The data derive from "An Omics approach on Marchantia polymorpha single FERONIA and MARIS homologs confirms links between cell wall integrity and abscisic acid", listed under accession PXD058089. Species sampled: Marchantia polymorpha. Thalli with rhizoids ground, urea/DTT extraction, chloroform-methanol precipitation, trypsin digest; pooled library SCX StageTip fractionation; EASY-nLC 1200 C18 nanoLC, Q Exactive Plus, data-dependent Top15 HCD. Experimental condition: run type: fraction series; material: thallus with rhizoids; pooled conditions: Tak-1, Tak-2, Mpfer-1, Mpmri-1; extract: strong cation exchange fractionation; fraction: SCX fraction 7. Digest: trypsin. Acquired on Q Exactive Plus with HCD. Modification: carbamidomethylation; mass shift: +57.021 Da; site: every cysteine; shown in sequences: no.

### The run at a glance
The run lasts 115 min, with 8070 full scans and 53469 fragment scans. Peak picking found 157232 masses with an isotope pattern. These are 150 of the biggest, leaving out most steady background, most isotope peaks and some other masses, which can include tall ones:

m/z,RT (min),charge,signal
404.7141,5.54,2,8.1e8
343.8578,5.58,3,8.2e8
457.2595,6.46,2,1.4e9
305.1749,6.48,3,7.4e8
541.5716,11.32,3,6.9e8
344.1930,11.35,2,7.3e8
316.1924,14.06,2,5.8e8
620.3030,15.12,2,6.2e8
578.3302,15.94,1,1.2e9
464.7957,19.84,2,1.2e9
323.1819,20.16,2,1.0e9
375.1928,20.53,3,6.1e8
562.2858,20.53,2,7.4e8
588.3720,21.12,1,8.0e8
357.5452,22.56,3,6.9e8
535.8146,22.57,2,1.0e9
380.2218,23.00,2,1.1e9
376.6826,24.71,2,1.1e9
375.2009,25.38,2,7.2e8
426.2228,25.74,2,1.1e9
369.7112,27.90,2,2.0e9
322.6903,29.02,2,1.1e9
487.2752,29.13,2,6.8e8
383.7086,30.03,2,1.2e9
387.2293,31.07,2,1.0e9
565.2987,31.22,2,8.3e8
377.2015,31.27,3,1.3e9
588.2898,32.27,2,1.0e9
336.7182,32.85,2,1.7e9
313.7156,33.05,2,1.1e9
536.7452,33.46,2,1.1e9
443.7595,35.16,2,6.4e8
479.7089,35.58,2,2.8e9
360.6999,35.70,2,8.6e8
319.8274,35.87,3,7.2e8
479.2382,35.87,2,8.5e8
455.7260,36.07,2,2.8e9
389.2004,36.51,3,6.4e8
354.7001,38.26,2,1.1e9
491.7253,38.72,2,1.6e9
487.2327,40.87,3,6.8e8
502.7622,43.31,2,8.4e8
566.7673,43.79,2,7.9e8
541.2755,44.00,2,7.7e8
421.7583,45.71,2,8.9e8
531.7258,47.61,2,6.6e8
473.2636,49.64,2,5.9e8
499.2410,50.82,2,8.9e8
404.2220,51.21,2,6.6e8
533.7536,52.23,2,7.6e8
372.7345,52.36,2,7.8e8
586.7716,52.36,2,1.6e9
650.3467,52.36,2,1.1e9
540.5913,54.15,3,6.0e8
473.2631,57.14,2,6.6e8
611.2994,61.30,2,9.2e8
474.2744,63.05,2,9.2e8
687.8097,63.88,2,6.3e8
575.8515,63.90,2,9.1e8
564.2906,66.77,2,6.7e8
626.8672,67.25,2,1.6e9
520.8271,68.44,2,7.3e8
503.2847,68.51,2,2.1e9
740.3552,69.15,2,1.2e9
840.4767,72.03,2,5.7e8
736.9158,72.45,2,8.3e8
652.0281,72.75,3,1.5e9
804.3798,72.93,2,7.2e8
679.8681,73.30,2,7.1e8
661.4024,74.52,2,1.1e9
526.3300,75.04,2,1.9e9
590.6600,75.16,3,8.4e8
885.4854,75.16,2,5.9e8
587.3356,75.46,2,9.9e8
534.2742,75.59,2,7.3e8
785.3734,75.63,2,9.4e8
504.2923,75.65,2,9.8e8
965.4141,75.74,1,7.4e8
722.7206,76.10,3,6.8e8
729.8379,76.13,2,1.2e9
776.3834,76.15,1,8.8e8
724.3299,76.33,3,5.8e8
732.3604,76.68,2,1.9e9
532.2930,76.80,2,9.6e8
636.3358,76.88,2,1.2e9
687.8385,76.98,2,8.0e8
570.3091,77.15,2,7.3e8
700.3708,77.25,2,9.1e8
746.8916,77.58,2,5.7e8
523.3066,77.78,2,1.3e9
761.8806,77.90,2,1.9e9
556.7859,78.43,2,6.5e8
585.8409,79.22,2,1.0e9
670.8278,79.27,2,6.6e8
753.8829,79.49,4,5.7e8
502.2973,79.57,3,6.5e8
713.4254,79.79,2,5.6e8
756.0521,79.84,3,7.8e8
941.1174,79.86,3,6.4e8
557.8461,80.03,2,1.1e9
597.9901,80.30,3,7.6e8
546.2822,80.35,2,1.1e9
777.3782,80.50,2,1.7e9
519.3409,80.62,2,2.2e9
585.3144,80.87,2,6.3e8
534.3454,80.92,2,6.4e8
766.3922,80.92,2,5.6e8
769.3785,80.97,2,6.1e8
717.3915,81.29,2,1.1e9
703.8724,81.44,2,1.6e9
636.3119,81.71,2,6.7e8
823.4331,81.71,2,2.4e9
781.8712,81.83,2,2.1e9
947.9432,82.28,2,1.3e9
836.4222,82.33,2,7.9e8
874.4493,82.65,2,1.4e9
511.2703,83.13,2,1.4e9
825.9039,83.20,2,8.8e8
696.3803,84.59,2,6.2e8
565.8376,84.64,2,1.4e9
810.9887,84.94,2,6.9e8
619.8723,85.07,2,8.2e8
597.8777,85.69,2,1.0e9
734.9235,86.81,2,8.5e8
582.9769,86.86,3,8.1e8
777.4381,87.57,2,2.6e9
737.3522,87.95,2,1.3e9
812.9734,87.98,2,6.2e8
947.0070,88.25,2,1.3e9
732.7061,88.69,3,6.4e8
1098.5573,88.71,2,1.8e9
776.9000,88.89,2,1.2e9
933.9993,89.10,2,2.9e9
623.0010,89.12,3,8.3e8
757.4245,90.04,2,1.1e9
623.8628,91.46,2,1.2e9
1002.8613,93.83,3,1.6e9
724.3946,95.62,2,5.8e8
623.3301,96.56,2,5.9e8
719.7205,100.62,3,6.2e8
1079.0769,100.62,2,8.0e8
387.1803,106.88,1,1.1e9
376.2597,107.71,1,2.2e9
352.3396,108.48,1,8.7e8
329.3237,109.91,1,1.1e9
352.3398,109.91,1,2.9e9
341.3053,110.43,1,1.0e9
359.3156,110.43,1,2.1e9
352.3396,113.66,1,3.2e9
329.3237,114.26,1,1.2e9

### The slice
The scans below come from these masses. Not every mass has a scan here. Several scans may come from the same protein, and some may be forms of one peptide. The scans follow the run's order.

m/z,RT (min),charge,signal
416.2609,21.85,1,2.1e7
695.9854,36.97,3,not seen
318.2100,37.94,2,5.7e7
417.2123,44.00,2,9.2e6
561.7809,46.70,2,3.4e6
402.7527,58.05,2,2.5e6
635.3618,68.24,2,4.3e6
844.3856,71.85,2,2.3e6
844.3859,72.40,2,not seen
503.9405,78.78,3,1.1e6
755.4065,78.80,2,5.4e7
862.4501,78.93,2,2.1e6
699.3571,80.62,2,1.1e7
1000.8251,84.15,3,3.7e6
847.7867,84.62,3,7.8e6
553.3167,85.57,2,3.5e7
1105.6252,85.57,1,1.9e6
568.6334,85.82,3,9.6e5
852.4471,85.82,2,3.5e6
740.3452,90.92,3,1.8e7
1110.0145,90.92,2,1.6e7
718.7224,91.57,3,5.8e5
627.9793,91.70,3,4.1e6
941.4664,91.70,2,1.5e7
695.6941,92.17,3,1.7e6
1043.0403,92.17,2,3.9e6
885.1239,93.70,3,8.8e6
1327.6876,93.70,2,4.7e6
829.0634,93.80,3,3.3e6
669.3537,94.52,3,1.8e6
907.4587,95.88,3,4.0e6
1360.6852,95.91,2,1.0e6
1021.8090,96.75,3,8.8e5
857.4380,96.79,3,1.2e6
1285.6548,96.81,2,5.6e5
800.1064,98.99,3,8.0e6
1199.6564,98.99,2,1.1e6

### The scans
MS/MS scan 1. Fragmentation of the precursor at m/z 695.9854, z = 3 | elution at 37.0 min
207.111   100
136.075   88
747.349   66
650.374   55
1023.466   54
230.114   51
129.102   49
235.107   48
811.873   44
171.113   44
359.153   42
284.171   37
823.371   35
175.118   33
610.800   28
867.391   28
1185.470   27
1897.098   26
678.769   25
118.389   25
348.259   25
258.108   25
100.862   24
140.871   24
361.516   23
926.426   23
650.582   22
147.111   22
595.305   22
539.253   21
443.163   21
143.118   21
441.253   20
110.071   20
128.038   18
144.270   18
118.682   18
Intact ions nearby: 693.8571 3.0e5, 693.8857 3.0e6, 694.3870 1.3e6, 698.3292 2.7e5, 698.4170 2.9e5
Best hit: AYTQEVEGGQSLDSEAHHK (prob. 90%)
From: RNA helicase (Mp_4g18940, A0AAF6BBE9)
Peak labels: y1+ = 147.111 | y2+ = 284.171 | y7+ = 823.371 | y14++ = 747.349 | y15++ = 811.873 | y17++ = 926.426 | b2+ = 235.107 | y1-H2O+ = 129.102 | y16-NH3++ = 867.391 | a2+ = 207.111 | int. TQ = 230.114 | int. QE = 258.108 | int. TQE = 359.153 | imm H = 110.071 | imm Y = 136.075

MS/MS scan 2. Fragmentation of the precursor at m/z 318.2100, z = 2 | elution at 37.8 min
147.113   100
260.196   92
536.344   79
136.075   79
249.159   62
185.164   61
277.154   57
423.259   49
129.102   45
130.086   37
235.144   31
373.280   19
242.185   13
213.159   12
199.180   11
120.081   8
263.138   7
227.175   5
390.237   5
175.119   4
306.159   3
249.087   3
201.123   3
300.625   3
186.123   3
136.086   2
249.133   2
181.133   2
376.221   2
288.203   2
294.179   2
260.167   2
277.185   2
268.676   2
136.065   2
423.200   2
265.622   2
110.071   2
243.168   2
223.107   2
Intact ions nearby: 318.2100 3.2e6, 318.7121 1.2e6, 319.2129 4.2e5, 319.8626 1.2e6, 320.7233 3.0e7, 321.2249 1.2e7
Best hit: unknown

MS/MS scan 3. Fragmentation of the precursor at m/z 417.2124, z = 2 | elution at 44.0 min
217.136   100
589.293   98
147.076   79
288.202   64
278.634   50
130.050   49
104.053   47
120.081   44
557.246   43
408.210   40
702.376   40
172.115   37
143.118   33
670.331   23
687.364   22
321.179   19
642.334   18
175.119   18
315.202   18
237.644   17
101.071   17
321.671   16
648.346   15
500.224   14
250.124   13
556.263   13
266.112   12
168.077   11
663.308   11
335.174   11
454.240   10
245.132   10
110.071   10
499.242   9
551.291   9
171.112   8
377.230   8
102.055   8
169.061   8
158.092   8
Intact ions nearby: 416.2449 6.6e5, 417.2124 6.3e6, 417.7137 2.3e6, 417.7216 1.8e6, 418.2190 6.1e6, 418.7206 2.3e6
Best hit: MLGEDLR (prob. 98%)
From: DUF1995 domain-containing protein (AXG93_2278s1230, A0A176WGM7)
Peak labels: y1+ = 175.119 | y2+ = 288.202 | y5+ = 589.293 | y6+ = 702.376 | b2+ = 245.132 | y1-NH3+ = 158.092 | a2+ = 217.136 | p-H2O++ = 408.210 | imm E = 102.055 | imm M = 104.053

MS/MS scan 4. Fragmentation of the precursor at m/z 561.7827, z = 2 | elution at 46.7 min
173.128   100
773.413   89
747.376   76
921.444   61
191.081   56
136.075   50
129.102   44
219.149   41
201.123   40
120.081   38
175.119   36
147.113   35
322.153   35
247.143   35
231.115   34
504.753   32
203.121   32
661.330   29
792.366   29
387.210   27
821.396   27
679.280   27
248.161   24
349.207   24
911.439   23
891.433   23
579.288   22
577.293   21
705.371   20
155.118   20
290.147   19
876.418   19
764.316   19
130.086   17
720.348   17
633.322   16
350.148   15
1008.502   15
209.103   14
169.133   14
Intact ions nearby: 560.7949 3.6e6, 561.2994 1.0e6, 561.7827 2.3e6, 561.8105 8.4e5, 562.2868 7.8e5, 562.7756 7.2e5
Best hit: VFEPAPSGYR (prob. 70%)
From: RNA helicase (Mp_4g18940, A0AAF6BBE9), if the peptide is right
Peak labels: y1+ = 175.119 | y5+ = 579.288 | y5++ = 290.147 | y7+ = 747.376 | y8+ = 876.418 | b2+ = 247.143 | a2+ = 219.149 | imm F = 120.081 | imm Y = 136.075
Probable second peptide in the scan: AHPAEEEVTSSLEER (3+), giving b2+ = 209.103 | y5+ = 633.322 | y6+ = 720.348 | b7+ = 764.316 | y7+ = 821.396

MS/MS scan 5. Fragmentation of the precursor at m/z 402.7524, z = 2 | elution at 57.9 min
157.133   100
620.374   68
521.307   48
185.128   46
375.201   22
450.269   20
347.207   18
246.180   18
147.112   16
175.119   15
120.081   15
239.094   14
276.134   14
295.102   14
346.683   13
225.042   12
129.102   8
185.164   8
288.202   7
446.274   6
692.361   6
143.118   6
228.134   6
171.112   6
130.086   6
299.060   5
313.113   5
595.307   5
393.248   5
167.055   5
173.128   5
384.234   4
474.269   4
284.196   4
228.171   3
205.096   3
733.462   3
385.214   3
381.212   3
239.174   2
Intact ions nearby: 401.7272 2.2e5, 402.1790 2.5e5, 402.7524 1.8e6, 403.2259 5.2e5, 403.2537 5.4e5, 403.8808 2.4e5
Best hit: ALVAGFVK (prob. 99%)
From: protein-serine/threonine phosphatase (AXG93_3817s1250, A0A176W298)
Peak labels: y1+ = 147.112 | y2+ = 246.180 | y3+ = 393.248 | y4+ = 450.269 | y5+ = 521.307 | y6+ = 620.374 | y7+ = 733.462 | b2+ = 185.128 | b3+ = 284.196 | y1-H2O+ = 129.102 | y1-NH3+ = 130.086 | y2-H2O+ = 228.171 | a2+ = 157.133 | int. VA-CO = 143.118 | int. VA = 171.112 | int. GF = 205.096 | int. VAG = 228.134 | int. AGF = 276.134 | int. VAGF = 375.201 | imm F = 120.081

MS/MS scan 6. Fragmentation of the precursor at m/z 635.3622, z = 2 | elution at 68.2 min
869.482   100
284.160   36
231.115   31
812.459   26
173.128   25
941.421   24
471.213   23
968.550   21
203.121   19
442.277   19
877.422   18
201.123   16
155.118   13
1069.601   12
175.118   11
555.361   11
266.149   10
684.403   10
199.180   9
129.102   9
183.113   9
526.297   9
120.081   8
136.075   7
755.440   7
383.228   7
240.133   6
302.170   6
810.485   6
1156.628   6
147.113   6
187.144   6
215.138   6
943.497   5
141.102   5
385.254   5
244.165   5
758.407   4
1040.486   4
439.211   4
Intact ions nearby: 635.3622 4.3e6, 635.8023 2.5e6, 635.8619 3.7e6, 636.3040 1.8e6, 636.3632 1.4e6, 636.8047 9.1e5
Best hit: LSTVGGAEIGPLR (prob. 99%)
From: protein-serine/threonine phosphatase (AXG93_3817s1250, A0A176W298)
Peak labels: y1+ = 175.118 | y3+ = 385.254 | y4+ = 442.277 | y5+ = 555.361 | y6+ = 684.403 | y7+ = 755.440 | y8+ = 812.459 | y9+ = 869.482 | y10+ = 968.550 | y11+ = 1069.601 | y12+ = 1156.628 | b2+ = 201.123 | b3+ = 302.170 | y11-H2O++ = 526.297 | b2-H2O+ = 183.113 | b3-H2O+ = 284.160 | b4-H2O+ = 383.228 | a2+ = 173.128

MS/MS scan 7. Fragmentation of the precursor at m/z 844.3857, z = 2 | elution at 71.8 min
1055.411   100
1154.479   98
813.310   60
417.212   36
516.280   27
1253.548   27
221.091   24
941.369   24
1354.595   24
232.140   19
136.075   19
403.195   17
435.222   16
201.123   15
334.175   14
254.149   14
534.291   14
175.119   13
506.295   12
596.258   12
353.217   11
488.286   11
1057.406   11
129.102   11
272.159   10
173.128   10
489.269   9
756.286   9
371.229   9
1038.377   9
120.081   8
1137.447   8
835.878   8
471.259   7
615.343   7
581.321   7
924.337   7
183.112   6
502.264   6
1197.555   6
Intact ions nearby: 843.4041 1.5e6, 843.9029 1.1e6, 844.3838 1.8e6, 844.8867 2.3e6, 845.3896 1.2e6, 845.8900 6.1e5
Best hit: YGLTVVNQGCCGFGR (prob. 99%)
From: GDSL esterase/lipase (Mp_1g06380, A0AAF6AM57)
Peak labels: y1+ = 175.119 | y2+ = 232.140 | y5+ = 596.258 | y6+ = 756.286 | y7+ = 813.310 | y8+ = 941.369 | y9+ = 1055.411 | y10+ = 1154.479 | y11+ = 1253.548 | y12+ = 1354.595 | b2+ = 221.091 | b3+ = 334.175 | b4+ = 435.222 | b5+ = 534.291 | y8-NH3+ = 924.337 | y9-NH3+ = 1038.377 | y10-NH3+ = 1137.447 | b4-H2O+ = 417.212 | b5-H2O+ = 516.280 | b6-H2O+ = 615.343 | a5+ = 506.295 | p-NH3++ = 835.878 | int. TV-CO = 173.128 | int. TV-H2O = 183.112 | int. TV = 201.123 | int. GLT-H2O = 254.149 | int. GLT = 272.159 | int. GLTV = 371.229 | imm F = 120.081 | imm Y = 136.075

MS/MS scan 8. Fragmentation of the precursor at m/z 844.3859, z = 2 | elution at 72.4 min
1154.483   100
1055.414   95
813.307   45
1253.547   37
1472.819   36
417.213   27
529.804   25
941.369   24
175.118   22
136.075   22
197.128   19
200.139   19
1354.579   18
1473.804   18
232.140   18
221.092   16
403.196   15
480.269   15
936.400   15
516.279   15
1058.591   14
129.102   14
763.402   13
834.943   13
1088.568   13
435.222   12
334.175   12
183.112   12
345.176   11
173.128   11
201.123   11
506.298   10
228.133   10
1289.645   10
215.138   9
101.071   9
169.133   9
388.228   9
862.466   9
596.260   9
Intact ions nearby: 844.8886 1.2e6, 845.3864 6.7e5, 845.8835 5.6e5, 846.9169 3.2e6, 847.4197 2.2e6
Same precursor as scan 7. Recurring here: that scan's y1+, y2+, y5+, y7+, y8+, y9+, y10+ and y11+.
Best hit: YGLTVVNQGCCGFGR (prob. 99%)
From: GDSL esterase/lipase (Mp_1g06380, A0AAF6AM57)
Peak labels: y1+ = 175.118 | y2+ = 232.140 | y5+ = 596.260 | y7+ = 813.307 | y8+ = 941.369 | y9+ = 1055.414 | y10+ = 1154.483 | y11+ = 1253.547 | b2+ = 221.092 | b3+ = 334.175 | b4+ = 435.222 | b4-H2O+ = 417.213 | b5-H2O+ = 516.279 | int. TV-CO = 173.128 | int. TV-H2O = 183.112 | int. LT-H2O = 197.128 | int. TV = 201.123 | int. LT = 215.138 | imm Q = 101.071 | imm Y = 136.075

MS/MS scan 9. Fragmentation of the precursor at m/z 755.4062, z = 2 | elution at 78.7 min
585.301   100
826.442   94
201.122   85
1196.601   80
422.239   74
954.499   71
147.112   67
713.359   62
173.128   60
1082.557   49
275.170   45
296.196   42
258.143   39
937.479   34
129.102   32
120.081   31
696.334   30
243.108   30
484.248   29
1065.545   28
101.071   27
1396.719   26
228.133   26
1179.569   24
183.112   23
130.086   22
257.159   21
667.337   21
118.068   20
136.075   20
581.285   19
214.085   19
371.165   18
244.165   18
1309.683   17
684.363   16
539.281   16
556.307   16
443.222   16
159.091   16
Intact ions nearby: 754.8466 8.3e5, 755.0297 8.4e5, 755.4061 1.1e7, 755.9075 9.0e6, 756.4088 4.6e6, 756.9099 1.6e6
Best hit: ISLNQQLQYFQK (prob. 99%)
From: GDSL esterase/lipase (Mp_1g06380, A0AAF6AM57)
Peak labels: y1+ = 147.112 | y2+ = 275.170 | y3+ = 422.239 | y4+ = 585.301 | y5+ = 713.359 | y6+ = 826.442 | y7+ = 954.499 | y8+ = 1082.557 | y9+ = 1196.601 | y10+ = 1309.683 | y11+ = 1396.719 | b2+ = 201.122 | b5+ = 556.307 | b6+ = 684.363 | y1-H2O+ = 129.102 | y1-NH3+ = 130.086 | y2-H2O+ = 257.159 | y2-NH3+ = 258.143 | y5-NH3+ = 696.334 | y7-NH3+ = 937.479 | y9-NH3+ = 1179.569 | b2-H2O+ = 183.112 | b3-H2O+ = 296.196 | b5-NH3+ = 539.281 | b6-NH3+ = 667.337 | a2+ = 173.128 | int. LN = 228.133 | int. NQ = 243.108 | int. NQQ = 371.165 | int. SLNQ = 443.222 | int. LNQQ = 484.248 | imm Q = 101.071 | imm F = 120.081 | imm Y = 136.075

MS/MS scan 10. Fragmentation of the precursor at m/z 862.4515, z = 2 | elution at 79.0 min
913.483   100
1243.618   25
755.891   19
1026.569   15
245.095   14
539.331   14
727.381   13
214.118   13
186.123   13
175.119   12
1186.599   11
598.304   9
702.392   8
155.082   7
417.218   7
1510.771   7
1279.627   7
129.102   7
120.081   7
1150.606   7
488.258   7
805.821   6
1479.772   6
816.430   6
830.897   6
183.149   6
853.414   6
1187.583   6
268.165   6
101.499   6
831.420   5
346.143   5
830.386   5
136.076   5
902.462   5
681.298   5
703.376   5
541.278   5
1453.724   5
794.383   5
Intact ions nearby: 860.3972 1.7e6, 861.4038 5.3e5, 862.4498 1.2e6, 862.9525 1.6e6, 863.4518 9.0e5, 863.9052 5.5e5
Best hit: NVGPLGCIPSQLANQR (prob. 99%)
From: GDSL esterase/lipase (Mp_1g06380, A0AAF6AM57)
Peak labels: y1+ = 175.119 | y3+ = 417.218 | y4+ = 488.258 | y7+ = 816.430 | y8+ = 913.483 | y9+ = 1026.569 | y10+ = 1186.599 | y11+ = 1243.618 | y13++ = 727.381 | y14+ = 1510.771 | y14++ = 755.891 | b2+ = 214.118 | b7-NH3+ = 681.298 | b8-NH3+ = 794.383 | a2+ = 186.123 | int. GP = 155.082 | int. GPL = 268.165 | int. PLGCI = 541.278

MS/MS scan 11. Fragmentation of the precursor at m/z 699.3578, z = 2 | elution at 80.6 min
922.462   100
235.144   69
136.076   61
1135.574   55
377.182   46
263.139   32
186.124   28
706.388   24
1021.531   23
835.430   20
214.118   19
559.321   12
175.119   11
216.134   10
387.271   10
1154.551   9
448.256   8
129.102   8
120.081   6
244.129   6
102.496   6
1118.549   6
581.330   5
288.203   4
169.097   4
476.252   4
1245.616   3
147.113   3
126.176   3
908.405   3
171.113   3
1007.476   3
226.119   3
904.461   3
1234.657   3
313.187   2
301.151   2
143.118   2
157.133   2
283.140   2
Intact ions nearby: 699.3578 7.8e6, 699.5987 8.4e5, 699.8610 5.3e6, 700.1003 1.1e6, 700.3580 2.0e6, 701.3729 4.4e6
Best hit: YVNVSEFGDVIR (prob. 99%)
From: Uncharacterized protein (Mp_5g21010, A0AAF6BKL4)
Peak labels: y1+ = 175.119 | y2+ = 288.203 | y3+ = 387.271 | y5+ = 559.321 | y6+ = 706.388 | y7+ = 835.430 | y8+ = 922.462 | y9+ = 1021.531 | y10+ = 1135.574 | b2+ = 263.139 | b3+ = 377.182 | b4+ = 476.252 | y10-NH3+ = 1118.549 | a2+ = 235.144 | a4+ = 448.256 | int. VN-CO = 186.124 | int. VN = 214.118 | int. NVS-H2O = 283.140 | int. NVS = 301.151 | int. VNV = 313.187 | imm F = 120.081 | imm Y = 136.076

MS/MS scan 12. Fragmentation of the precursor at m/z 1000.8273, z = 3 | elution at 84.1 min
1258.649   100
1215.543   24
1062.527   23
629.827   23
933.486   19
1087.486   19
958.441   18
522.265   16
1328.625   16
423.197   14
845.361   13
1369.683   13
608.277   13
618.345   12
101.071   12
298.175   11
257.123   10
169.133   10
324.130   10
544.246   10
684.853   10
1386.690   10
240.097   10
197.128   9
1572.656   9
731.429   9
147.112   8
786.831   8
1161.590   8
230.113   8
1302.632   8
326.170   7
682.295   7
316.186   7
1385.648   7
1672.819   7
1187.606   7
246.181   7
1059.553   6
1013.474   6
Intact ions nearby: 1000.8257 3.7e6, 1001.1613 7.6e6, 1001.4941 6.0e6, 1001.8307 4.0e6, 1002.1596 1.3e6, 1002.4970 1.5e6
Best hit: EGHVVCYLEQLGTQQPVESDISGEVVK (prob. 98%)
From: Lipoyl-binding domain-containing protein (AXG93_1335s1120, A0A176W7L6)
Peak labels: y1+ = 147.112 | y2+ = 246.181 | y6+ = 618.345 | y7+ = 731.429 | y9+ = 933.486 | y10+ = 1062.527 | y11+ = 1161.590 | y12+ = 1258.649 | y12++ = 629.827 | y16+ = 1672.819 | b3+ = 324.130 | b4+ = 423.197 | b5+ = 522.265 | b6+ = 682.295 | b7+ = 845.361 | b8+ = 958.441 | b9+ = 1087.486 | b9++ = 544.246 | b10+ = 1215.543 | b10++ = 608.277 | b11+ = 1328.625 | b12+ = 1385.648 | y13-NH3+ = 1369.683 | y13-H2O++ = 684.853 | int. PV-CO = 169.133 | int. PV = 197.128 | int. TQ = 230.113 | int. QQ = 257.123 | int. PVE = 326.170 | imm Q = 101.071

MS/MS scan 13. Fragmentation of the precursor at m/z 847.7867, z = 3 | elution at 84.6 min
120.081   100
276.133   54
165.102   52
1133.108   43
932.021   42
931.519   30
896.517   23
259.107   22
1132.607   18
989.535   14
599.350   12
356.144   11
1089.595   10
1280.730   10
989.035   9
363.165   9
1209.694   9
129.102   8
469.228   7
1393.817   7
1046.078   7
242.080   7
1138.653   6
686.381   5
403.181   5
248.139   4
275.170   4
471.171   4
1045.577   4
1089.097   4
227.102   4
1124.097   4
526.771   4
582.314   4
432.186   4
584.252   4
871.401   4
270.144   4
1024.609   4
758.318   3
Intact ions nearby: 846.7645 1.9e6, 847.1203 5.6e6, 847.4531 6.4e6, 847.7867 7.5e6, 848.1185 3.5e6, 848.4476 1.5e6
Best hit: FQSSLDPEEILAANKPLSPNLQK as its M+2 isotope (prob. 99%)
From: AB hydrolase-1 domain-containing protein (Mp_3g21540, A0AAF6B397)
Peak labels: y2+ = 275.170 | y5+ = 599.350 | y6+ = 686.381 | y8+ = 896.517 | y9+ = 1024.609 | y10+ = 1138.653 | y11+ = 1209.694 | y12+ = 1280.730 | y13+ = 1393.817 | y17++ = 931.519 | y18++ = 989.035 | y19++ = 1045.577 | y20++ = 1089.097 | y21++ = 1132.607 | b2+ = 276.133 | b3+ = 363.165 | y1-H2O+ = 129.102 | b2-NH3+ = 259.107 | b4-H2O+ = 432.186 | a2+ = 248.139 | int. PE = 227.102 | int. PEE = 356.144 | int. SSLD = 403.181 | int. PEEI = 469.228 | int. DPEE = 471.171 | int. PEEIL = 582.314 | imm F = 120.081 | y17++ M+1 = 932.021 | y18++ M+1 = 989.535 | y19++ M+1 = 1046.078 | y20++ M+1 = 1089.595 | y21++ M+1 = 1133.108

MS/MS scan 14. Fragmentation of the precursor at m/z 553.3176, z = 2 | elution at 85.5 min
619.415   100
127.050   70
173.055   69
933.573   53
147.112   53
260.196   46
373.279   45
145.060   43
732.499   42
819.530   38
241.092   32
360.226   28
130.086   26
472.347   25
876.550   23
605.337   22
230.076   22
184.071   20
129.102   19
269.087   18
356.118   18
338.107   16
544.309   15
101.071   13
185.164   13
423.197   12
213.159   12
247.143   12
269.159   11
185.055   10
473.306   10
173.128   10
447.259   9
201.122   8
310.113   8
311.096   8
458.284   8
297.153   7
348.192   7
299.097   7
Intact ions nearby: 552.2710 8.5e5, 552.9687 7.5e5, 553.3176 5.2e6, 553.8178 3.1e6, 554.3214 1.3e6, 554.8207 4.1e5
Best hit: GDGGSIFVLLK (prob. 99%)
From: Plastid lipid-associated protein/fibrillin conserved domain-containing protein (AXG93_4605s1020, A0A176WNQ1)
Peak labels: y1+ = 147.112 | y2+ = 260.196 | y3+ = 373.279 | y4+ = 472.347 | y5+ = 619.415 | y6+ = 732.499 | y7+ = 819.530 | y8+ = 876.550 | y9+ = 933.573 | b2+ = 173.055 | b3+ = 230.076 | y1-H2O+ = 129.102 | y1-NH3+ = 130.086 | y9-H2O++ = 458.284 | b4-H2O+ = 269.087 | b5-H2O+ = 356.118 | a2+ = 145.060 | p-H2O++ = 544.309 | int. SI-CO = 173.128 | int. VL-CO = 185.164 | int. SI = 201.122 | int. VL = 213.159 | int. FV = 247.143 | int. SIF = 348.192 | int. IFV = 360.226 | int. SIFV = 447.259 | int. IFVL = 473.306

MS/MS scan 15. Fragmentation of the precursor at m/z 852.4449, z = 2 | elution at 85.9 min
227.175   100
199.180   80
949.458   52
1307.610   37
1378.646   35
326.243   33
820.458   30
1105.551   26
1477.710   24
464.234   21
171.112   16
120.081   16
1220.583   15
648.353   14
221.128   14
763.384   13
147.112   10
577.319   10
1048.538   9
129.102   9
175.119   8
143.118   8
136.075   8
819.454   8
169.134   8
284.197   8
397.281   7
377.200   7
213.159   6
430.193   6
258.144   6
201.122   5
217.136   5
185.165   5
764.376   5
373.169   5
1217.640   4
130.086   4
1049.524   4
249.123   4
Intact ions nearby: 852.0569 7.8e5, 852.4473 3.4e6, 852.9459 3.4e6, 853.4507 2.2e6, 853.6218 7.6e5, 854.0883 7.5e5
Best hit: LIVASDGVWDALSTEK (prob. 99%)
From: protein-serine/threonine phosphatase (AXG93_3817s1250, A0A176W298)
Peak labels: y1+ = 147.112 | y3+ = 377.200 | y4+ = 464.234 | y5+ = 577.319 | y6+ = 648.353 | y7+ = 763.384 | y8+ = 949.458 | y9+ = 1048.538 | y10+ = 1105.551 | y11+ = 1220.583 | y12+ = 1307.610 | y13+ = 1378.646 | y14+ = 1477.710 | b2+ = 227.175 | b3+ = 326.243 | b4+ = 397.281 | y1-H2O+ = 129.102 | y1-NH3+ = 130.086 | y2-H2O+ = 258.144 | a2+ = 199.180 | int. VA-CO = 143.118 | int. VA = 171.112 | int. IV-CO = 185.165 | int. LS = 201.122 | int. IV = 213.159 | int. IVA = 284.197 | int. VASD = 373.169

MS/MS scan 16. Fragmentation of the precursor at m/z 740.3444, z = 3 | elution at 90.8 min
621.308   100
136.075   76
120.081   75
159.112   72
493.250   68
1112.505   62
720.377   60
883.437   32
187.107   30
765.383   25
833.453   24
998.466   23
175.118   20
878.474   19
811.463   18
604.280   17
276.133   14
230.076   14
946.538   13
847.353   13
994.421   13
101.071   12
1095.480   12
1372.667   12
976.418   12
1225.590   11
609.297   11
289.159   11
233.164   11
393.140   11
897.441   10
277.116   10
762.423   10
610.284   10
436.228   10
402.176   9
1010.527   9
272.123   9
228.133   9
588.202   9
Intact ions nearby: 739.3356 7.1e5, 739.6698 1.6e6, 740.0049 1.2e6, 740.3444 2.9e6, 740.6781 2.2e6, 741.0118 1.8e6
Best hit: SVDGSCIQFINDYVQGFNR (prob. 99%)
From: GDSL esterase/lipase (Mp_1g06380, A0AAF6AM57)
Peak labels: y1+ = 175.118 | y2+ = 289.159 | y3+ = 436.228 | y4+ = 493.250 | y5+ = 621.308 | y6+ = 720.377 | y7+ = 883.437 | y8+ = 998.466 | y9+ = 1112.505 | y10+ = 1225.590 | y11+ = 1372.667 | b2+ = 187.107 | b8+ = 847.353 | b9+ = 994.421 | y5-NH3+ = 604.280 | y9-NH3+ = 1095.480 | b6-H2O+ = 588.202 | b9-H2O+ = 976.418 | a2+ = 159.112 | int. IN = 228.133 | int. ND = 230.076 | int. VDG = 272.123 | int. QF = 276.133 | int. NDY = 393.140 | int. CIQ = 402.176 | imm Q = 101.071 | imm F = 120.081 | imm Y = 136.075

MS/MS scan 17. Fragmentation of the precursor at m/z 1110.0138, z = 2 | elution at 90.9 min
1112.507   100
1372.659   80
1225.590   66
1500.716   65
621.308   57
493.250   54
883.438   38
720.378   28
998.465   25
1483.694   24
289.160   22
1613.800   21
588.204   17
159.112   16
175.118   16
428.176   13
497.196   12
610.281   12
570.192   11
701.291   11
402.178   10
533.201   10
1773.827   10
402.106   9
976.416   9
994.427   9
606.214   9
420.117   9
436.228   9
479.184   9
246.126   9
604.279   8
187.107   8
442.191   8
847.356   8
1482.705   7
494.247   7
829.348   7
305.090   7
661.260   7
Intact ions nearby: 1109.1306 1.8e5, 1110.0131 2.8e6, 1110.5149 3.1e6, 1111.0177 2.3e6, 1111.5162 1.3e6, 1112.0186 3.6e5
Same neutral mass as scan 16, in a different charge state and at about the same time. The peaks in common include scan 16's y4+, y5+, y6+, y7+, y8+, y9+, y10+ and y11+.
Best hit: SVDGSCIQFINDYVQGFNR (prob. 99%)
From: GDSL esterase/lipase (Mp_1g06380, A0AAF6AM57)
Peak labels: y1+ = 175.118 | y2+ = 289.160 | y3+ = 436.228 | y4+ = 493.250 | y5+ = 621.308 | y6+ = 720.378 | y7+ = 883.438 | y8+ = 998.465 | y9+ = 1112.507 | y10+ = 1225.590 | y11+ = 1372.659 | y12+ = 1500.716 | y13+ = 1613.800 | y14+ = 1773.827 | b2+ = 187.107 | b6+ = 606.214 | b8+ = 847.356 | b9+ = 994.427 | y5-NH3+ = 604.279 | y12-H2O+ = 1482.705 | y12-NH3+ = 1483.694 | b5-H2O+ = 428.176 | b6-H2O+ = 588.204 | b7-H2O+ = 701.291 | b8-H2O+ = 829.348 | b9-H2O+ = 976.416 | a2+ = 159.112 | int. GSC = 305.090 | int. CIQ = 402.178 | int. DGSC = 420.117

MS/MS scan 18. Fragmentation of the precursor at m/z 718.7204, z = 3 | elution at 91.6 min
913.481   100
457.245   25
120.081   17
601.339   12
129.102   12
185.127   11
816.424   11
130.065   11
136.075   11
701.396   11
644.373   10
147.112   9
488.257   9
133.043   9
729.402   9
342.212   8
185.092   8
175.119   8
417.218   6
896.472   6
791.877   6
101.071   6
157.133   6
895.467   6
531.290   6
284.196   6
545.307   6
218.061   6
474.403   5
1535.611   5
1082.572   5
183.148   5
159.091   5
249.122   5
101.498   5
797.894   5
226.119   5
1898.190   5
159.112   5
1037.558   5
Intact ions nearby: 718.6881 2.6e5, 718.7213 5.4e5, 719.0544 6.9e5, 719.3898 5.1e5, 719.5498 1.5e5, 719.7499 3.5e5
Against scan 10, this peptide measures about 430.25 Da heavier. Shared peaks include that scan's y1+, y3+, y4+, y7+ and y8+. Moved by the same mass: scan 10's b2+ to 644.373 (b6+ here).
Best hit: IAVFNVGPLGCIPSQLANQR (prob. 99%)
From: GDSL esterase/lipase (Mp_1g06380, A0AAF6AM57)
Peak labels: y1+ = 175.119 | y3+ = 417.218 | y4+ = 488.257 | y5+ = 601.339 | y6+ = 729.402 | y7+ = 816.424 | y8+ = 913.481 | y8++ = 457.245 | b2+ = 185.127 | b3+ = 284.196 | b5+ = 545.307 | b6+ = 644.373 | b7+ = 701.396 | y8-H2O+ = 895.467 | a2+ = 157.133 | int. PS = 185.092 | int. GC = 218.061 | imm Q = 101.071 | imm F = 120.081 | imm C(cam) = 133.043 | y8-H2O+ M+1 = 896.472

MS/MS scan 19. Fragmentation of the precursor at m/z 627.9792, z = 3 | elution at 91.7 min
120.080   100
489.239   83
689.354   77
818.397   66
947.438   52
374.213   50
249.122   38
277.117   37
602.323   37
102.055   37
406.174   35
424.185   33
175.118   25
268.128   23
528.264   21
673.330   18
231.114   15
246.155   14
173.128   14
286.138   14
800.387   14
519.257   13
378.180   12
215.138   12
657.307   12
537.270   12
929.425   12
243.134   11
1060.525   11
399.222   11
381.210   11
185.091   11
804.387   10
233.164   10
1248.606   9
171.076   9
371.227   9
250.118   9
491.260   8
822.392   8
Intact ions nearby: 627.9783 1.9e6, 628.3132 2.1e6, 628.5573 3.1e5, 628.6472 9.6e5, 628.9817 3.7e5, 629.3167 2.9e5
Best hit: EFFLPSTLEESIDQAR (prob. 99%)
From: DUF1995 domain-containing protein (AXG93_2278s1230, A0A176WGM7)
Peak labels: y1+ = 175.118 | y2+ = 246.155 | y3+ = 374.213 | y4+ = 489.239 | y5+ = 602.323 | y6+ = 689.354 | y7+ = 818.397 | y8+ = 947.438 | y9+ = 1060.525 | y11+ = 1248.606 | y12++ = 673.330 | b2+ = 277.117 | b3+ = 424.185 | b4+ = 537.270 | b7+ = 822.392 | y7-H2O+ = 800.387 | y8-H2O+ = 929.425 | b3-H2O+ = 406.174 | b4-H2O+ = 519.257 | b7-H2O+ = 804.387 | a1+ = 102.055 | a2+ = 249.122 | int. PS = 185.091 | int. TL = 215.138 | int. LE = 243.134 | int. PST-H2O = 268.128 | int. PST = 286.138 | int. LPST = 399.222 | int. PSTLE = 528.264 | int. PSTLEE = 657.307 | imm F = 120.080

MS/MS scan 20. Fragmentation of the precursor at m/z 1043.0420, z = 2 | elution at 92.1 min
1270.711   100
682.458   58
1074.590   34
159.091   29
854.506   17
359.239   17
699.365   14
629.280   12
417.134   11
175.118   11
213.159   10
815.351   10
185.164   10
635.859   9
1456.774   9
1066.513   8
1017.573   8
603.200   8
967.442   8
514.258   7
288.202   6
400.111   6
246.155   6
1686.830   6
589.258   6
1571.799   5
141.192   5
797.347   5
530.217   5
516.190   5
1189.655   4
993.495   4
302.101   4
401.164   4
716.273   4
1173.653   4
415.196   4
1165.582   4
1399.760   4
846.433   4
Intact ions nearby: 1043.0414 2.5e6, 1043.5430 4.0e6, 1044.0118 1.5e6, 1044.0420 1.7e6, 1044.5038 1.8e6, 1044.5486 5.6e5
Best hit: VLWDDGEPVGYGDPLIAIR (prob. 90%)
From: Lipoyl-binding domain-containing protein (AXG93_1335s1120, A0A176W7L6)
Peak labels: y1+ = 175.118 | y2+ = 288.202 | y3+ = 359.239 | y6+ = 682.458 | y8+ = 854.506 | y9+ = 1017.573 | y10+ = 1074.590 | y11+ = 1173.653 | y12+ = 1270.711 | y12++ = 635.859 | y13+ = 1399.760 | y14+ = 1456.774 | y15+ = 1571.799 | y16+ = 1686.830 | y18++ = 993.495 | b2+ = 213.159 | b7+ = 815.351 | b7-H2O+ = 797.347 | a2+ = 185.164 | int. LWD = 415.196 | int. PVGYGD = 589.258 | imm W = 159.091

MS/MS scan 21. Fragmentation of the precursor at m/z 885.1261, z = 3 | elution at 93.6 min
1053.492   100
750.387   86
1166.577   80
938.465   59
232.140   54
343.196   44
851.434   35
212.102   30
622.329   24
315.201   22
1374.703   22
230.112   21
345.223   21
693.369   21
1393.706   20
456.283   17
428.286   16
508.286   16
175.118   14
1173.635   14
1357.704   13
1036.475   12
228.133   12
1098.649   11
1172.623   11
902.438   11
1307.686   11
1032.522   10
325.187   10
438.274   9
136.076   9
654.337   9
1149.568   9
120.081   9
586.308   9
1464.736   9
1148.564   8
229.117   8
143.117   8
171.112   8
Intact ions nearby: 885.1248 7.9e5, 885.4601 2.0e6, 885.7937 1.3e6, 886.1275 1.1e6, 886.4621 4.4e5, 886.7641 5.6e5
Best hit: GTAILGGLNYASAAGGILDSTGANYIGR (prob. 99%)
From: GDSL esterase/lipase (Mp_1g06380, A0AAF6AM57)
Peak labels: y1+ = 175.118 | y2+ = 232.140 | y3+ = 345.223 | y4+ = 508.286 | y5+ = 622.329 | y6+ = 693.369 | y7+ = 750.387 | y8+ = 851.434 | y9+ = 938.465 | y10+ = 1053.492 | y11+ = 1166.577 | y14+ = 1393.706 | y15+ = 1464.736 | b3+ = 230.112 | b4+ = 343.196 | b5+ = 456.283 | b16+ = 1374.703 | y10-NH3+ = 1036.475 | y11-H2O+ = 1148.564 | b3-H2O+ = 212.102 | b4-H2O+ = 325.187 | b5-H2O+ = 438.274 | a4+ = 315.201 | a5+ = 428.286 | int. LG-CO = 143.117 | int. LG = 171.112 | int. LN = 228.133 | int. LD = 229.117 | imm Y = 136.076 | y11-H2O+ M+1 = 1149.568

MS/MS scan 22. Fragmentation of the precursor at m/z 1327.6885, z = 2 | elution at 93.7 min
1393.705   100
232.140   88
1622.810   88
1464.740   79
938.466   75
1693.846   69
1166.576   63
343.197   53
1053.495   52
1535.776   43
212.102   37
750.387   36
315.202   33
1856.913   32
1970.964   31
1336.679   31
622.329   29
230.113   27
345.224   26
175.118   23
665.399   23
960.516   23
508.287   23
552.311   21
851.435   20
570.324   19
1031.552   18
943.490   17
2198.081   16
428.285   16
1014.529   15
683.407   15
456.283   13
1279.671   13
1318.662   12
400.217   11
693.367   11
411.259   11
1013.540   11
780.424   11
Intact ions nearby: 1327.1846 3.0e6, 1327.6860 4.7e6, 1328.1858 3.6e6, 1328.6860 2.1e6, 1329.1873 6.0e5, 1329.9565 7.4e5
Best hit: GTAILGGLNYASAAGGILDSTGANYIGR as its M+1 isotope (prob. 99%)
From: GDSL esterase/lipase (Mp_1g06380, A0AAF6AM57)
Peak labels: y1+ = 175.118 | y2+ = 232.140 | y3+ = 345.224 | y4+ = 508.287 | y5+ = 622.329 | y6+ = 693.367 | y7+ = 750.387 | y8+ = 851.435 | y9+ = 938.466 | y10+ = 1053.495 | y11+ = 1166.576 | y12+ = 1279.671 | y13+ = 1336.679 | y14+ = 1393.705 | y15+ = 1464.740 | y16+ = 1535.776 | y17+ = 1622.810 | y18+ = 1693.846 | y19+ = 1856.913 | y20+ = 1970.964 | y23+ = 2198.081 | b3+ = 230.113 | b4+ = 343.197 | b5+ = 456.283 | b7+ = 570.324 | b8+ = 683.407 | b10+ = 960.516 | b11+ = 1031.552 | b3-H2O+ = 212.102 | b7-H2O+ = 552.311 | b8-H2O+ = 665.399 | b9-NH3+ = 780.424 | b10-NH3+ = 943.490 | b11-H2O+ = 1013.540 | b11-NH3+ = 1014.529 | a4+ = 315.202 | a5+ = 428.285 | p-NH3++ = 1318.662

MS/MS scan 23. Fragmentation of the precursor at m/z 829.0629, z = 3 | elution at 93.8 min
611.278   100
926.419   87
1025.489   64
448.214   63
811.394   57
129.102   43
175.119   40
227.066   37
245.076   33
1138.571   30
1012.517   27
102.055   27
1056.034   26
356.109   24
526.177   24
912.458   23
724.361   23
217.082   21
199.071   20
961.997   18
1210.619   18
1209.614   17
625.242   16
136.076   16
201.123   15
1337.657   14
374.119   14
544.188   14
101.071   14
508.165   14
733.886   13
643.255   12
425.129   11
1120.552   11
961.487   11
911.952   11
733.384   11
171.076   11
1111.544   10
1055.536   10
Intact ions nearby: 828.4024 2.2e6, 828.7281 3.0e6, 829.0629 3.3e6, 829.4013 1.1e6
Best hit: EDESTVEDLKQALVDSLYGTDR as its M+2 isotope (prob. 70%); EDESTVEDLKQ[+0.9840]ALVDSLYGTDR as its M+1 isotope (prob. 25%)
From: Plastid lipid-associated protein/fibrillin conserved domain-containing protein (AXG93_4605s1020, A0A176WNQ1)
Peak labels under the best match: y1+ = 175.119 | y4+ = 448.214 | y5+ = 611.278 | y6+ = 724.361 | y7+ = 811.394 | y8+ = 926.419 | y9+ = 1025.489 | y10+ = 1138.571 | y11+ = 1209.614 | y12+ = 1337.657 | y13++ = 733.384 | y17++ = 961.487 | y19++ = 1055.536 | b2+ = 245.076 | b3+ = 374.119 | y10-H2O+ = 1120.552 | y20-NH3++ = 1111.544 | b2-H2O+ = 227.066 | b3-H2O+ = 356.109 | b5-H2O+ = 544.188 | b6-H2O+ = 643.255 | a1+ = 102.055 | a2+ = 217.082 | int. TV = 201.123 | imm Q = 101.071 | imm Y = 136.076 | y13++ M+1 = 733.886 | y17++ M+1 = 961.997 | y19++ M+1 = 1056.034 | y11+ M+1 = 1210.619

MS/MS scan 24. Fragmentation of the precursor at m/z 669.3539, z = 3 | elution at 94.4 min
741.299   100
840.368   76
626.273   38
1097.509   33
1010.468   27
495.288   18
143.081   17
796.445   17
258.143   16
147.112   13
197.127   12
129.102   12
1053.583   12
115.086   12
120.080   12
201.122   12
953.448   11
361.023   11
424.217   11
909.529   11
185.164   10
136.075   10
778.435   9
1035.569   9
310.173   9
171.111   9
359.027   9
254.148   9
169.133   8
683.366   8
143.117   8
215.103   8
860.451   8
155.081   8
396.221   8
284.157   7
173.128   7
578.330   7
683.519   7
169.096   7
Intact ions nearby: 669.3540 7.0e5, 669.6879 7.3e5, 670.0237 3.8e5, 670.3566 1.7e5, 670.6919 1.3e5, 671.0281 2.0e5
Best hit: AAGPVVTSLLSGLVDSDNYK (prob. 99%)
From: DUF1995 domain-containing protein (AXG93_2278s1230, A0A176WGM7)
Peak labels: y1+ = 147.112 | y2+ = 310.173 | y3+ = 424.217 | y5+ = 626.273 | y6+ = 741.299 | y7+ = 840.368 | y8+ = 953.448 | y9+ = 1010.468 | y10+ = 1097.509 | b2+ = 143.081 | b5+ = 396.221 | b6+ = 495.288 | b8+ = 683.366 | b9+ = 796.445 | b10+ = 909.529 | b12+ = 1053.583 | y1-H2O+ = 129.102 | b7-H2O+ = 578.330 | b9-H2O+ = 778.435 | b12-H2O+ = 1035.569 | a2+ = 115.086 | int. GL-CO = 143.117 | int. GP = 155.081 | int. PV-CO = 169.133 | int. GL = 171.111 | int. VT-CO = 173.128 | int. PV = 197.127 | int. VT = 201.122 | int. GPV = 254.148 | int. LSG = 258.143 | imm Y = 136.075

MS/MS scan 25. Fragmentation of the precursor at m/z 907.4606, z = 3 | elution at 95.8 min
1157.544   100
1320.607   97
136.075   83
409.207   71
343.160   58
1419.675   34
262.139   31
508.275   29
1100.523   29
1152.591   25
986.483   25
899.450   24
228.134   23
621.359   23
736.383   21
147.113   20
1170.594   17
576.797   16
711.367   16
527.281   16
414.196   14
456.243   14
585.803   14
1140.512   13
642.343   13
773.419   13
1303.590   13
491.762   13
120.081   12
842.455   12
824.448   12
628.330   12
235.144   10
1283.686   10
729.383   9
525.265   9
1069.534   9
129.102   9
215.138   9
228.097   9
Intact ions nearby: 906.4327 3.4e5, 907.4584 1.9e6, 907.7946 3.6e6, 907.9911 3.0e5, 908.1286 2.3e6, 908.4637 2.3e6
Best hit: LNDLATTLTGSTLVYGNSYDLVFDK (prob. 99%)
From: GDSL esterase/lipase (Mp_1g06380, A0AAF6AM57)
Peak labels: y1+ = 147.113 | y2+ = 262.139 | y3+ = 409.207 | y4+ = 508.275 | y5+ = 621.359 | y6+ = 736.383 | y7+ = 899.450 | y8+ = 986.483 | y9+ = 1100.523 | y10+ = 1157.544 | y11+ = 1320.607 | y12+ = 1419.675 | b2+ = 228.134 | b3+ = 343.160 | b4+ = 456.243 | b5+ = 527.281 | b6+ = 628.330 | b7+ = 729.383 | b8+ = 842.455 | y1-H2O+ = 129.102 | y10-NH3+ = 1140.512 | y11-NH3+ = 1303.590 | b7-H2O+ = 711.367 | b8-H2O+ = 824.448 | b12-H2O+ = 1170.594 | b13-H2O+ = 1283.686 | int. TL = 215.138 | int. NDLA = 414.196 | imm F = 120.081 | imm Y = 136.075

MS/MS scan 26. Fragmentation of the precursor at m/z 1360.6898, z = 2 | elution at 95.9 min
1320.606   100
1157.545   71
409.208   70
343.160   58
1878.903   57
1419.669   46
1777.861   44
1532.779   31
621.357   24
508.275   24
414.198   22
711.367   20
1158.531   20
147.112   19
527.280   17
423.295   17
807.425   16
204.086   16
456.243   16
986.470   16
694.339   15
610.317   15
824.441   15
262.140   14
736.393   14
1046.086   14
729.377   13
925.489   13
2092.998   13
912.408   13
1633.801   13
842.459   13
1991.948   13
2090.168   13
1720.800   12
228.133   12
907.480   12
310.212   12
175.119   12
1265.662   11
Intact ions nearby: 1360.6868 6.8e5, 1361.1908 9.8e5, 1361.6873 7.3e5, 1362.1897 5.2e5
The same neutral mass as scan 25, at another charge and at about the same time. Recurring here: that scan's y3+, y4+, y5+, y6+, y8+, y10+, y11+ and y12+.
Best hit: LNDLATTLTGSTLVYGNSYDLVFDK (prob. 99%)
From: GDSL esterase/lipase (Mp_1g06380, A0AAF6AM57)
Peak labels: y1+ = 147.112 | y2+ = 262.140 | y3+ = 409.208 | y4+ = 508.275 | y5+ = 621.357 | y6+ = 736.393 | y8+ = 986.470 | y10+ = 1157.545 | y11+ = 1320.606 | y12+ = 1419.669 | y13+ = 1532.779 | y14+ = 1633.801 | y16+ = 1777.861 | y17+ = 1878.903 | b2+ = 228.133 | b3+ = 343.160 | b4+ = 456.243 | b5+ = 527.280 | b7+ = 729.377 | b8+ = 842.459 | b6-H2O+ = 610.317 | b7-H2O+ = 711.367 | b8-H2O+ = 824.441 | b9-H2O+ = 925.489 | int. NDLA = 414.198

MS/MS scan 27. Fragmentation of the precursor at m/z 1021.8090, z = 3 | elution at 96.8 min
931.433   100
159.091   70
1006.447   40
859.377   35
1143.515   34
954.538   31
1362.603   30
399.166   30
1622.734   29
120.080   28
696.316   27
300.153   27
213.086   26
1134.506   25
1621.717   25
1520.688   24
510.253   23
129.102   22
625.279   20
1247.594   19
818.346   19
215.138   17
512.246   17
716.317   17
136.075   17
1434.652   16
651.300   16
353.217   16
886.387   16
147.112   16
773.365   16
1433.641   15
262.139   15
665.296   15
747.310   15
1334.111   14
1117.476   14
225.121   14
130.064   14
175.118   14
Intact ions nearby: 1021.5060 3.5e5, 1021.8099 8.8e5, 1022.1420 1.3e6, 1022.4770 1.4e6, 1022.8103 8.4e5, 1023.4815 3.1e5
Best hit: ASSDKEEALPDWLTSADLQFYADTFDK (prob. 50%); ASSDKEEALPDWITSADLQFYADTFDK (prob. 50%)
From: AB hydrolase-1 domain-containing protein (Mp_3g21540, A0AAF6B397)
Peak labels under the best match: y1+ = 147.112 | y2+ = 262.139 | y4+ = 510.253 | y5+ = 625.279 | y6+ = 696.316 | y7+ = 859.377 | y8+ = 1006.447 | y9+ = 1134.506 | y10+ = 1247.594 | y11+ = 1362.603 | y12+ = 1433.641 | y13+ = 1520.688 | y14+ = 1621.717 | b7+ = 747.310 | b8+ = 818.346 | b9+ = 931.433 | b11+ = 1143.515 | b12++ = 665.296 | y1-H2O+ = 129.102 | y9-NH3+ = 1117.476 | int. PD = 213.086 | int. LT = 215.138 | int. ADL = 300.153 | int. PDW = 399.166 | int. LPDW = 512.246 | imm F = 120.080 | imm Y = 136.075 | imm W = 159.091 | y12+ M+1 = 1434.652 | y14+ M+1 = 1622.734

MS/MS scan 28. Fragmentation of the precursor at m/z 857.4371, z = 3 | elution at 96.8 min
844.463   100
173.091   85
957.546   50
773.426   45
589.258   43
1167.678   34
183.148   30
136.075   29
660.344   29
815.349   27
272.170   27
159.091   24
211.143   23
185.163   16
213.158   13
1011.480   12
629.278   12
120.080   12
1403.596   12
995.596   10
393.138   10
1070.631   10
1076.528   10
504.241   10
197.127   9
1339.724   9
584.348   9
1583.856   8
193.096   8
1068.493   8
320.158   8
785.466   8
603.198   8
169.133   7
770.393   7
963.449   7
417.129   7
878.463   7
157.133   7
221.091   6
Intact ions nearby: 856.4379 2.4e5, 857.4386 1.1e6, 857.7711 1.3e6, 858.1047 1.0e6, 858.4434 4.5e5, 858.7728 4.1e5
Compared with scan 20, the neutral mass is about 485.22 Da heavier. Recurring here: that scan's b2+ and b7+. Shifted by that mass: scan 20's y1+ to 660.344 (y6+ here), y2+ to 773.426 (y7+ here), y3+ to 844.463 (y8+ here), y6+ to 1167.678 (y11+ here), y8+ to 1339.724 (y13+ here).
Best hit: VLWDDGEPVGYGDPLIAIRPSFPG (prob. 99%)
From: Lipoyl-binding domain-containing protein (AXG93_1335s1120, A0A176W7L6)
Peak labels: y2+ = 173.091 | y3+ = 320.158 | y5+ = 504.241 | y6+ = 660.344 | y7+ = 773.426 | y8+ = 844.463 | y9+ = 957.546 | y10+ = 1070.631 | y11+ = 1167.678 | y11++ = 584.348 | y13+ = 1339.724 | y17++ = 878.463 | b2+ = 213.158 | b7+ = 815.349 | b9+ = 1011.480 | b10+ = 1068.493 | b13+ = 1403.596 | a2+ = 185.163 | int. PV-CO = 169.133 | int. PL-CO = 183.148 | int. GY-CO = 193.096 | int. PV = 197.127 | int. PL = 211.143 | int. GY = 221.091 | int. GYGD = 393.138 | int. PVGYGD = 589.258 | imm F = 120.080 | imm Y = 136.075 | imm W = 159.091

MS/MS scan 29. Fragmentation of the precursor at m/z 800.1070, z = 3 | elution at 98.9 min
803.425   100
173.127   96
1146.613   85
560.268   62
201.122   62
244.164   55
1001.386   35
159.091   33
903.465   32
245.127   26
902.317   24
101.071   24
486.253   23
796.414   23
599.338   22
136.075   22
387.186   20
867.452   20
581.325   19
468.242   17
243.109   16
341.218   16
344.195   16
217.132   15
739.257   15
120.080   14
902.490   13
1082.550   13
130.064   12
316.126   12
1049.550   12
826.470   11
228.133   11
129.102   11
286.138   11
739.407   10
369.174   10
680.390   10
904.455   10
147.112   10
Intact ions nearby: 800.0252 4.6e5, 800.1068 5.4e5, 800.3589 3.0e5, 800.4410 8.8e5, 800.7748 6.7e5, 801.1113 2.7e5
Best hit: TVADVIVQLANQPFVPAYLDPK (prob. 99%)
From: GDSL esterase/lipase (Mp_1g06380, A0AAF6AM57)
Peak labels: y1+ = 147.112 | y2+ = 244.164 | y7+ = 803.425 | y8+ = 902.490 | y10+ = 1146.613 | b2+ = 201.122 | b4+ = 387.186 | b5+ = 486.253 | b6+ = 599.338 | b8+ = 826.470 | y1-H2O+ = 129.102 | b4-H2O+ = 369.174 | b5-H2O+ = 468.242 | b6-H2O+ = 581.325 | b7-H2O+ = 680.390 | a2+ = 173.127 | int. PF-CO = 217.132 | int. VQ = 228.133 | int. NQ = 243.109 | int. PF = 245.127 | int. VAD = 286.138 | int. IVQ = 341.218 | int. PFV = 344.195 | int. PAYLD = 560.268 | imm Q = 101.071 | imm F = 120.080 | imm Y = 136.075

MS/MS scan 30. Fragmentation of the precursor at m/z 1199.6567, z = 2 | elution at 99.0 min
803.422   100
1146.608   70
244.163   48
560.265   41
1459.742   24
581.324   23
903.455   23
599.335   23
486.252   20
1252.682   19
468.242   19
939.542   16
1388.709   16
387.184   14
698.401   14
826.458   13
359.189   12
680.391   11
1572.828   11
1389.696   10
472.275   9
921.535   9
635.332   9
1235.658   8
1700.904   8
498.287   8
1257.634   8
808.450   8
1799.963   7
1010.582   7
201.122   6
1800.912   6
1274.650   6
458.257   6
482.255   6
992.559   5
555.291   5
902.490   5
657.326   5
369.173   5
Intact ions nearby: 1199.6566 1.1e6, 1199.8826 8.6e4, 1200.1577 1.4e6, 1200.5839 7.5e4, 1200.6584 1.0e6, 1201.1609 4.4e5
Same neutral mass as scan 29, in a different charge state and at about the same time. The peaks in common include that scan's b4+, b5+, b6+, b8+, y2+, y7+, y8+ and y10+.
Best hit: TVADVIVQLANQPFVPAYLDPK (prob. 99%)
From: GDSL esterase/lipase (Mp_1g06380, A0AAF6AM57)
Peak labels: y2+ = 244.163 | y3+ = 359.189 | y4+ = 472.275 | y5+ = 635.332 | y7+ = 803.422 | y8+ = 902.490 | y10+ = 1146.608 | y12+ = 1388.709 | y13+ = 1459.742 | y14+ = 1572.828 | y16+ = 1799.963 | b2+ = 201.122 | b4+ = 387.184 | b5+ = 486.252 | b6+ = 599.335 | b7+ = 698.401 | b8+ = 826.458 | b9+ = 939.542 | b10+ = 1010.582 | b12+ = 1252.682 | y11-NH3+ = 1257.634 | b4-H2O+ = 369.173 | b5-H2O+ = 468.242 | b6-H2O+ = 581.324 | b7-H2O+ = 680.391 | b8-H2O+ = 808.450 | b9-H2O+ = 921.535 | b12-NH3+ = 1235.658 | a5+ = 458.257 | int. PAYLD = 560.265

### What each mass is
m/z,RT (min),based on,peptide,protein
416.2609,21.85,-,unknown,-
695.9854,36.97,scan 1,AYTQEVEGGQSLDSEAHHK,RNA helicase (A0AAF6BBE9)
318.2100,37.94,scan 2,unknown,-
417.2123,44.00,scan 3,MLGEDLR,DUF1995 domain-containing protein (A0A176WGM7)
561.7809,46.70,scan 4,VFEPAPSGYR (uncertain),"RNA helicase (A0AAF6BBE9), if the peptide is right"
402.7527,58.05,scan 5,ALVAGFVK,protein-serine/threonine phosphatase (A0A176W298)
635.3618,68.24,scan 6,LSTVGGAEIGPLR,protein-serine/threonine phosphatase (A0A176W298)
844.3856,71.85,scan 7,YGLTVVNQGCCGFGR,GDSL esterase/lipase (A0AAF6AM57)
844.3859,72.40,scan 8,YGLTVVNQGCCGFGR,GDSL esterase/lipase (A0AAF6AM57)
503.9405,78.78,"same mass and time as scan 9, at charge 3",ISLNQQLQYFQK,GDSL esterase/lipase (A0AAF6AM57)
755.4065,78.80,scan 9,ISLNQQLQYFQK,GDSL esterase/lipase (A0AAF6AM57)
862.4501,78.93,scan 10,NVGPLGCIPSQLANQR,GDSL esterase/lipase (A0AAF6AM57)
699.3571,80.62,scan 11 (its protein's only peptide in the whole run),YVNVSEFGDVIR,Uncharacterized protein (A0AAF6BKL4) (rests on one peptide)
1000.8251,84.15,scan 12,EGHVVCYLEQLGTQQPVESDISGEVVK,Lipoyl-binding domain-containing protein (A0A176W7L6)
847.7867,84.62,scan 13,FQSSLDPEEILAANKPLSPNLQK as its M+2 isotope,AB hydrolase-1 domain-containing protein (A0AAF6B397)
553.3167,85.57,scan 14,GDGGSIFVLLK,Plastid lipid-associated protein/fibrillin conserved domain-containing protein (A0A176WNQ1)
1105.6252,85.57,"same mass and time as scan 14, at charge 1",GDGGSIFVLLK,Plastid lipid-associated protein/fibrillin conserved domain-containing protein (A0A176WNQ1)
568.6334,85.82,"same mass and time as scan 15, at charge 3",LIVASDGVWDALSTEK,protein-serine/threonine phosphatase (A0A176W298)
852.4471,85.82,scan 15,LIVASDGVWDALSTEK,protein-serine/threonine phosphatase (A0A176W298)
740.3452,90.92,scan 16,SVDGSCIQFINDYVQGFNR,GDSL esterase/lipase (A0AAF6AM57)
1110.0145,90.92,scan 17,SVDGSCIQFINDYVQGFNR,GDSL esterase/lipase (A0AAF6AM57)
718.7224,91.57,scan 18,IAVFNVGPLGCIPSQLANQR,GDSL esterase/lipase (A0AAF6AM57)
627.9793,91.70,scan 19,EFFLPSTLEESIDQAR,DUF1995 domain-containing protein (A0A176WGM7)
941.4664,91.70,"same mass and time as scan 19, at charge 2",EFFLPSTLEESIDQAR,DUF1995 domain-containing protein (A0A176WGM7)
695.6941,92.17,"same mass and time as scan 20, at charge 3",VLWDDGEPVGYGDPLIAIR,Lipoyl-binding domain-containing protein (A0A176W7L6)
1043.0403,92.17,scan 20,VLWDDGEPVGYGDPLIAIR,Lipoyl-binding domain-containing protein (A0A176W7L6)
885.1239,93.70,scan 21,GTAILGGLNYASAAGGILDSTGANYIGR,GDSL esterase/lipase (A0AAF6AM57)
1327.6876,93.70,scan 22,GTAILGGLNYASAAGGILDSTGANYIGR as its M+1 isotope,GDSL esterase/lipase (A0AAF6AM57)
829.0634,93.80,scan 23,EDESTVEDLKQALVDSLYGTDR as its M+2 isotope (uncertain),Plastid lipid-associated protein/fibrillin conserved domain-containing protein (A0A176WNQ1)
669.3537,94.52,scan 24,AAGPVVTSLLSGLVDSDNYK,DUF1995 domain-containing protein (A0A176WGM7)
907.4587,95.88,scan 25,LNDLATTLTGSTLVYGNSYDLVFDK,GDSL esterase/lipase (A0AAF6AM57)
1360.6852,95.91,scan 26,LNDLATTLTGSTLVYGNSYDLVFDK,GDSL esterase/lipase (A0AAF6AM57)
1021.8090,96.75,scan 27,ASSDKEEALPDWLTSADLQFYADTFDK (I or L uncertain),AB hydrolase-1 domain-containing protein (A0AAF6B397)
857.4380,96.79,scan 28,VLWDDGEPVGYGDPLIAIRPSFPG,Lipoyl-binding domain-containing protein (A0A176W7L6)
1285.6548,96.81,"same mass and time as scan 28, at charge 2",VLWDDGEPVGYGDPLIAIRPSFPG,Lipoyl-binding domain-containing protein (A0A176W7L6)
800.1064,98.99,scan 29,TVADVIVQLANQPFVPAYLDPK,GDSL esterase/lipase (A0AAF6AM57)
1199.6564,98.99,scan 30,TVADVIVQLANQPFVPAYLDPK,GDSL esterase/lipase (A0AAF6AM57)

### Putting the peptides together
- Scans 3, 19 and 24: 3 peptides of DUF1995 domain-containing protein (AXG93_2278s1230, A0A176WGM7). These scans cover residues 152-167, 208-227 and 320-326 of its 394 residues.
- Scans 5, 6 and 15: 3 peptides of protein-serine/threonine phosphatase (AXG93_3817s1250, A0A176W298). These scans cover residues 273-280, 353-365 and 404-419 of its 581 residues.
- Scans 7, 8, 9, 10, 16, 17, 18, 21, 22, 25, 26, 29 and 30: 8 peptides of GDSL esterase/lipase (Mp_1g06380, A0AAF6AM57). These scans cover residues 87-108, 111-150, 225-263, 269-293 and 300-314 of its 374 residues.
- Scans 12, 20 and 28: 3 peptides of Lipoyl-binding domain-containing protein (AXG93_1335s1120, A0A176W7L6). These scans cover residues 246-296 of its 301 residues.
- Scans 13 and 27: 2 peptides of AB hydrolase-1 domain-containing protein (Mp_3g21540, A0AAF6B397). These scans cover residues 197-223 and 272-294 of its 326 residues.
- Scans 14 and 23: 2 peptides of Plastid lipid-associated protein/fibrillin conserved domain-containing protein (AXG93_4605s1020, A0A176WNQ1). These scans cover residues 89-110 and 303-313 of its 320 residues.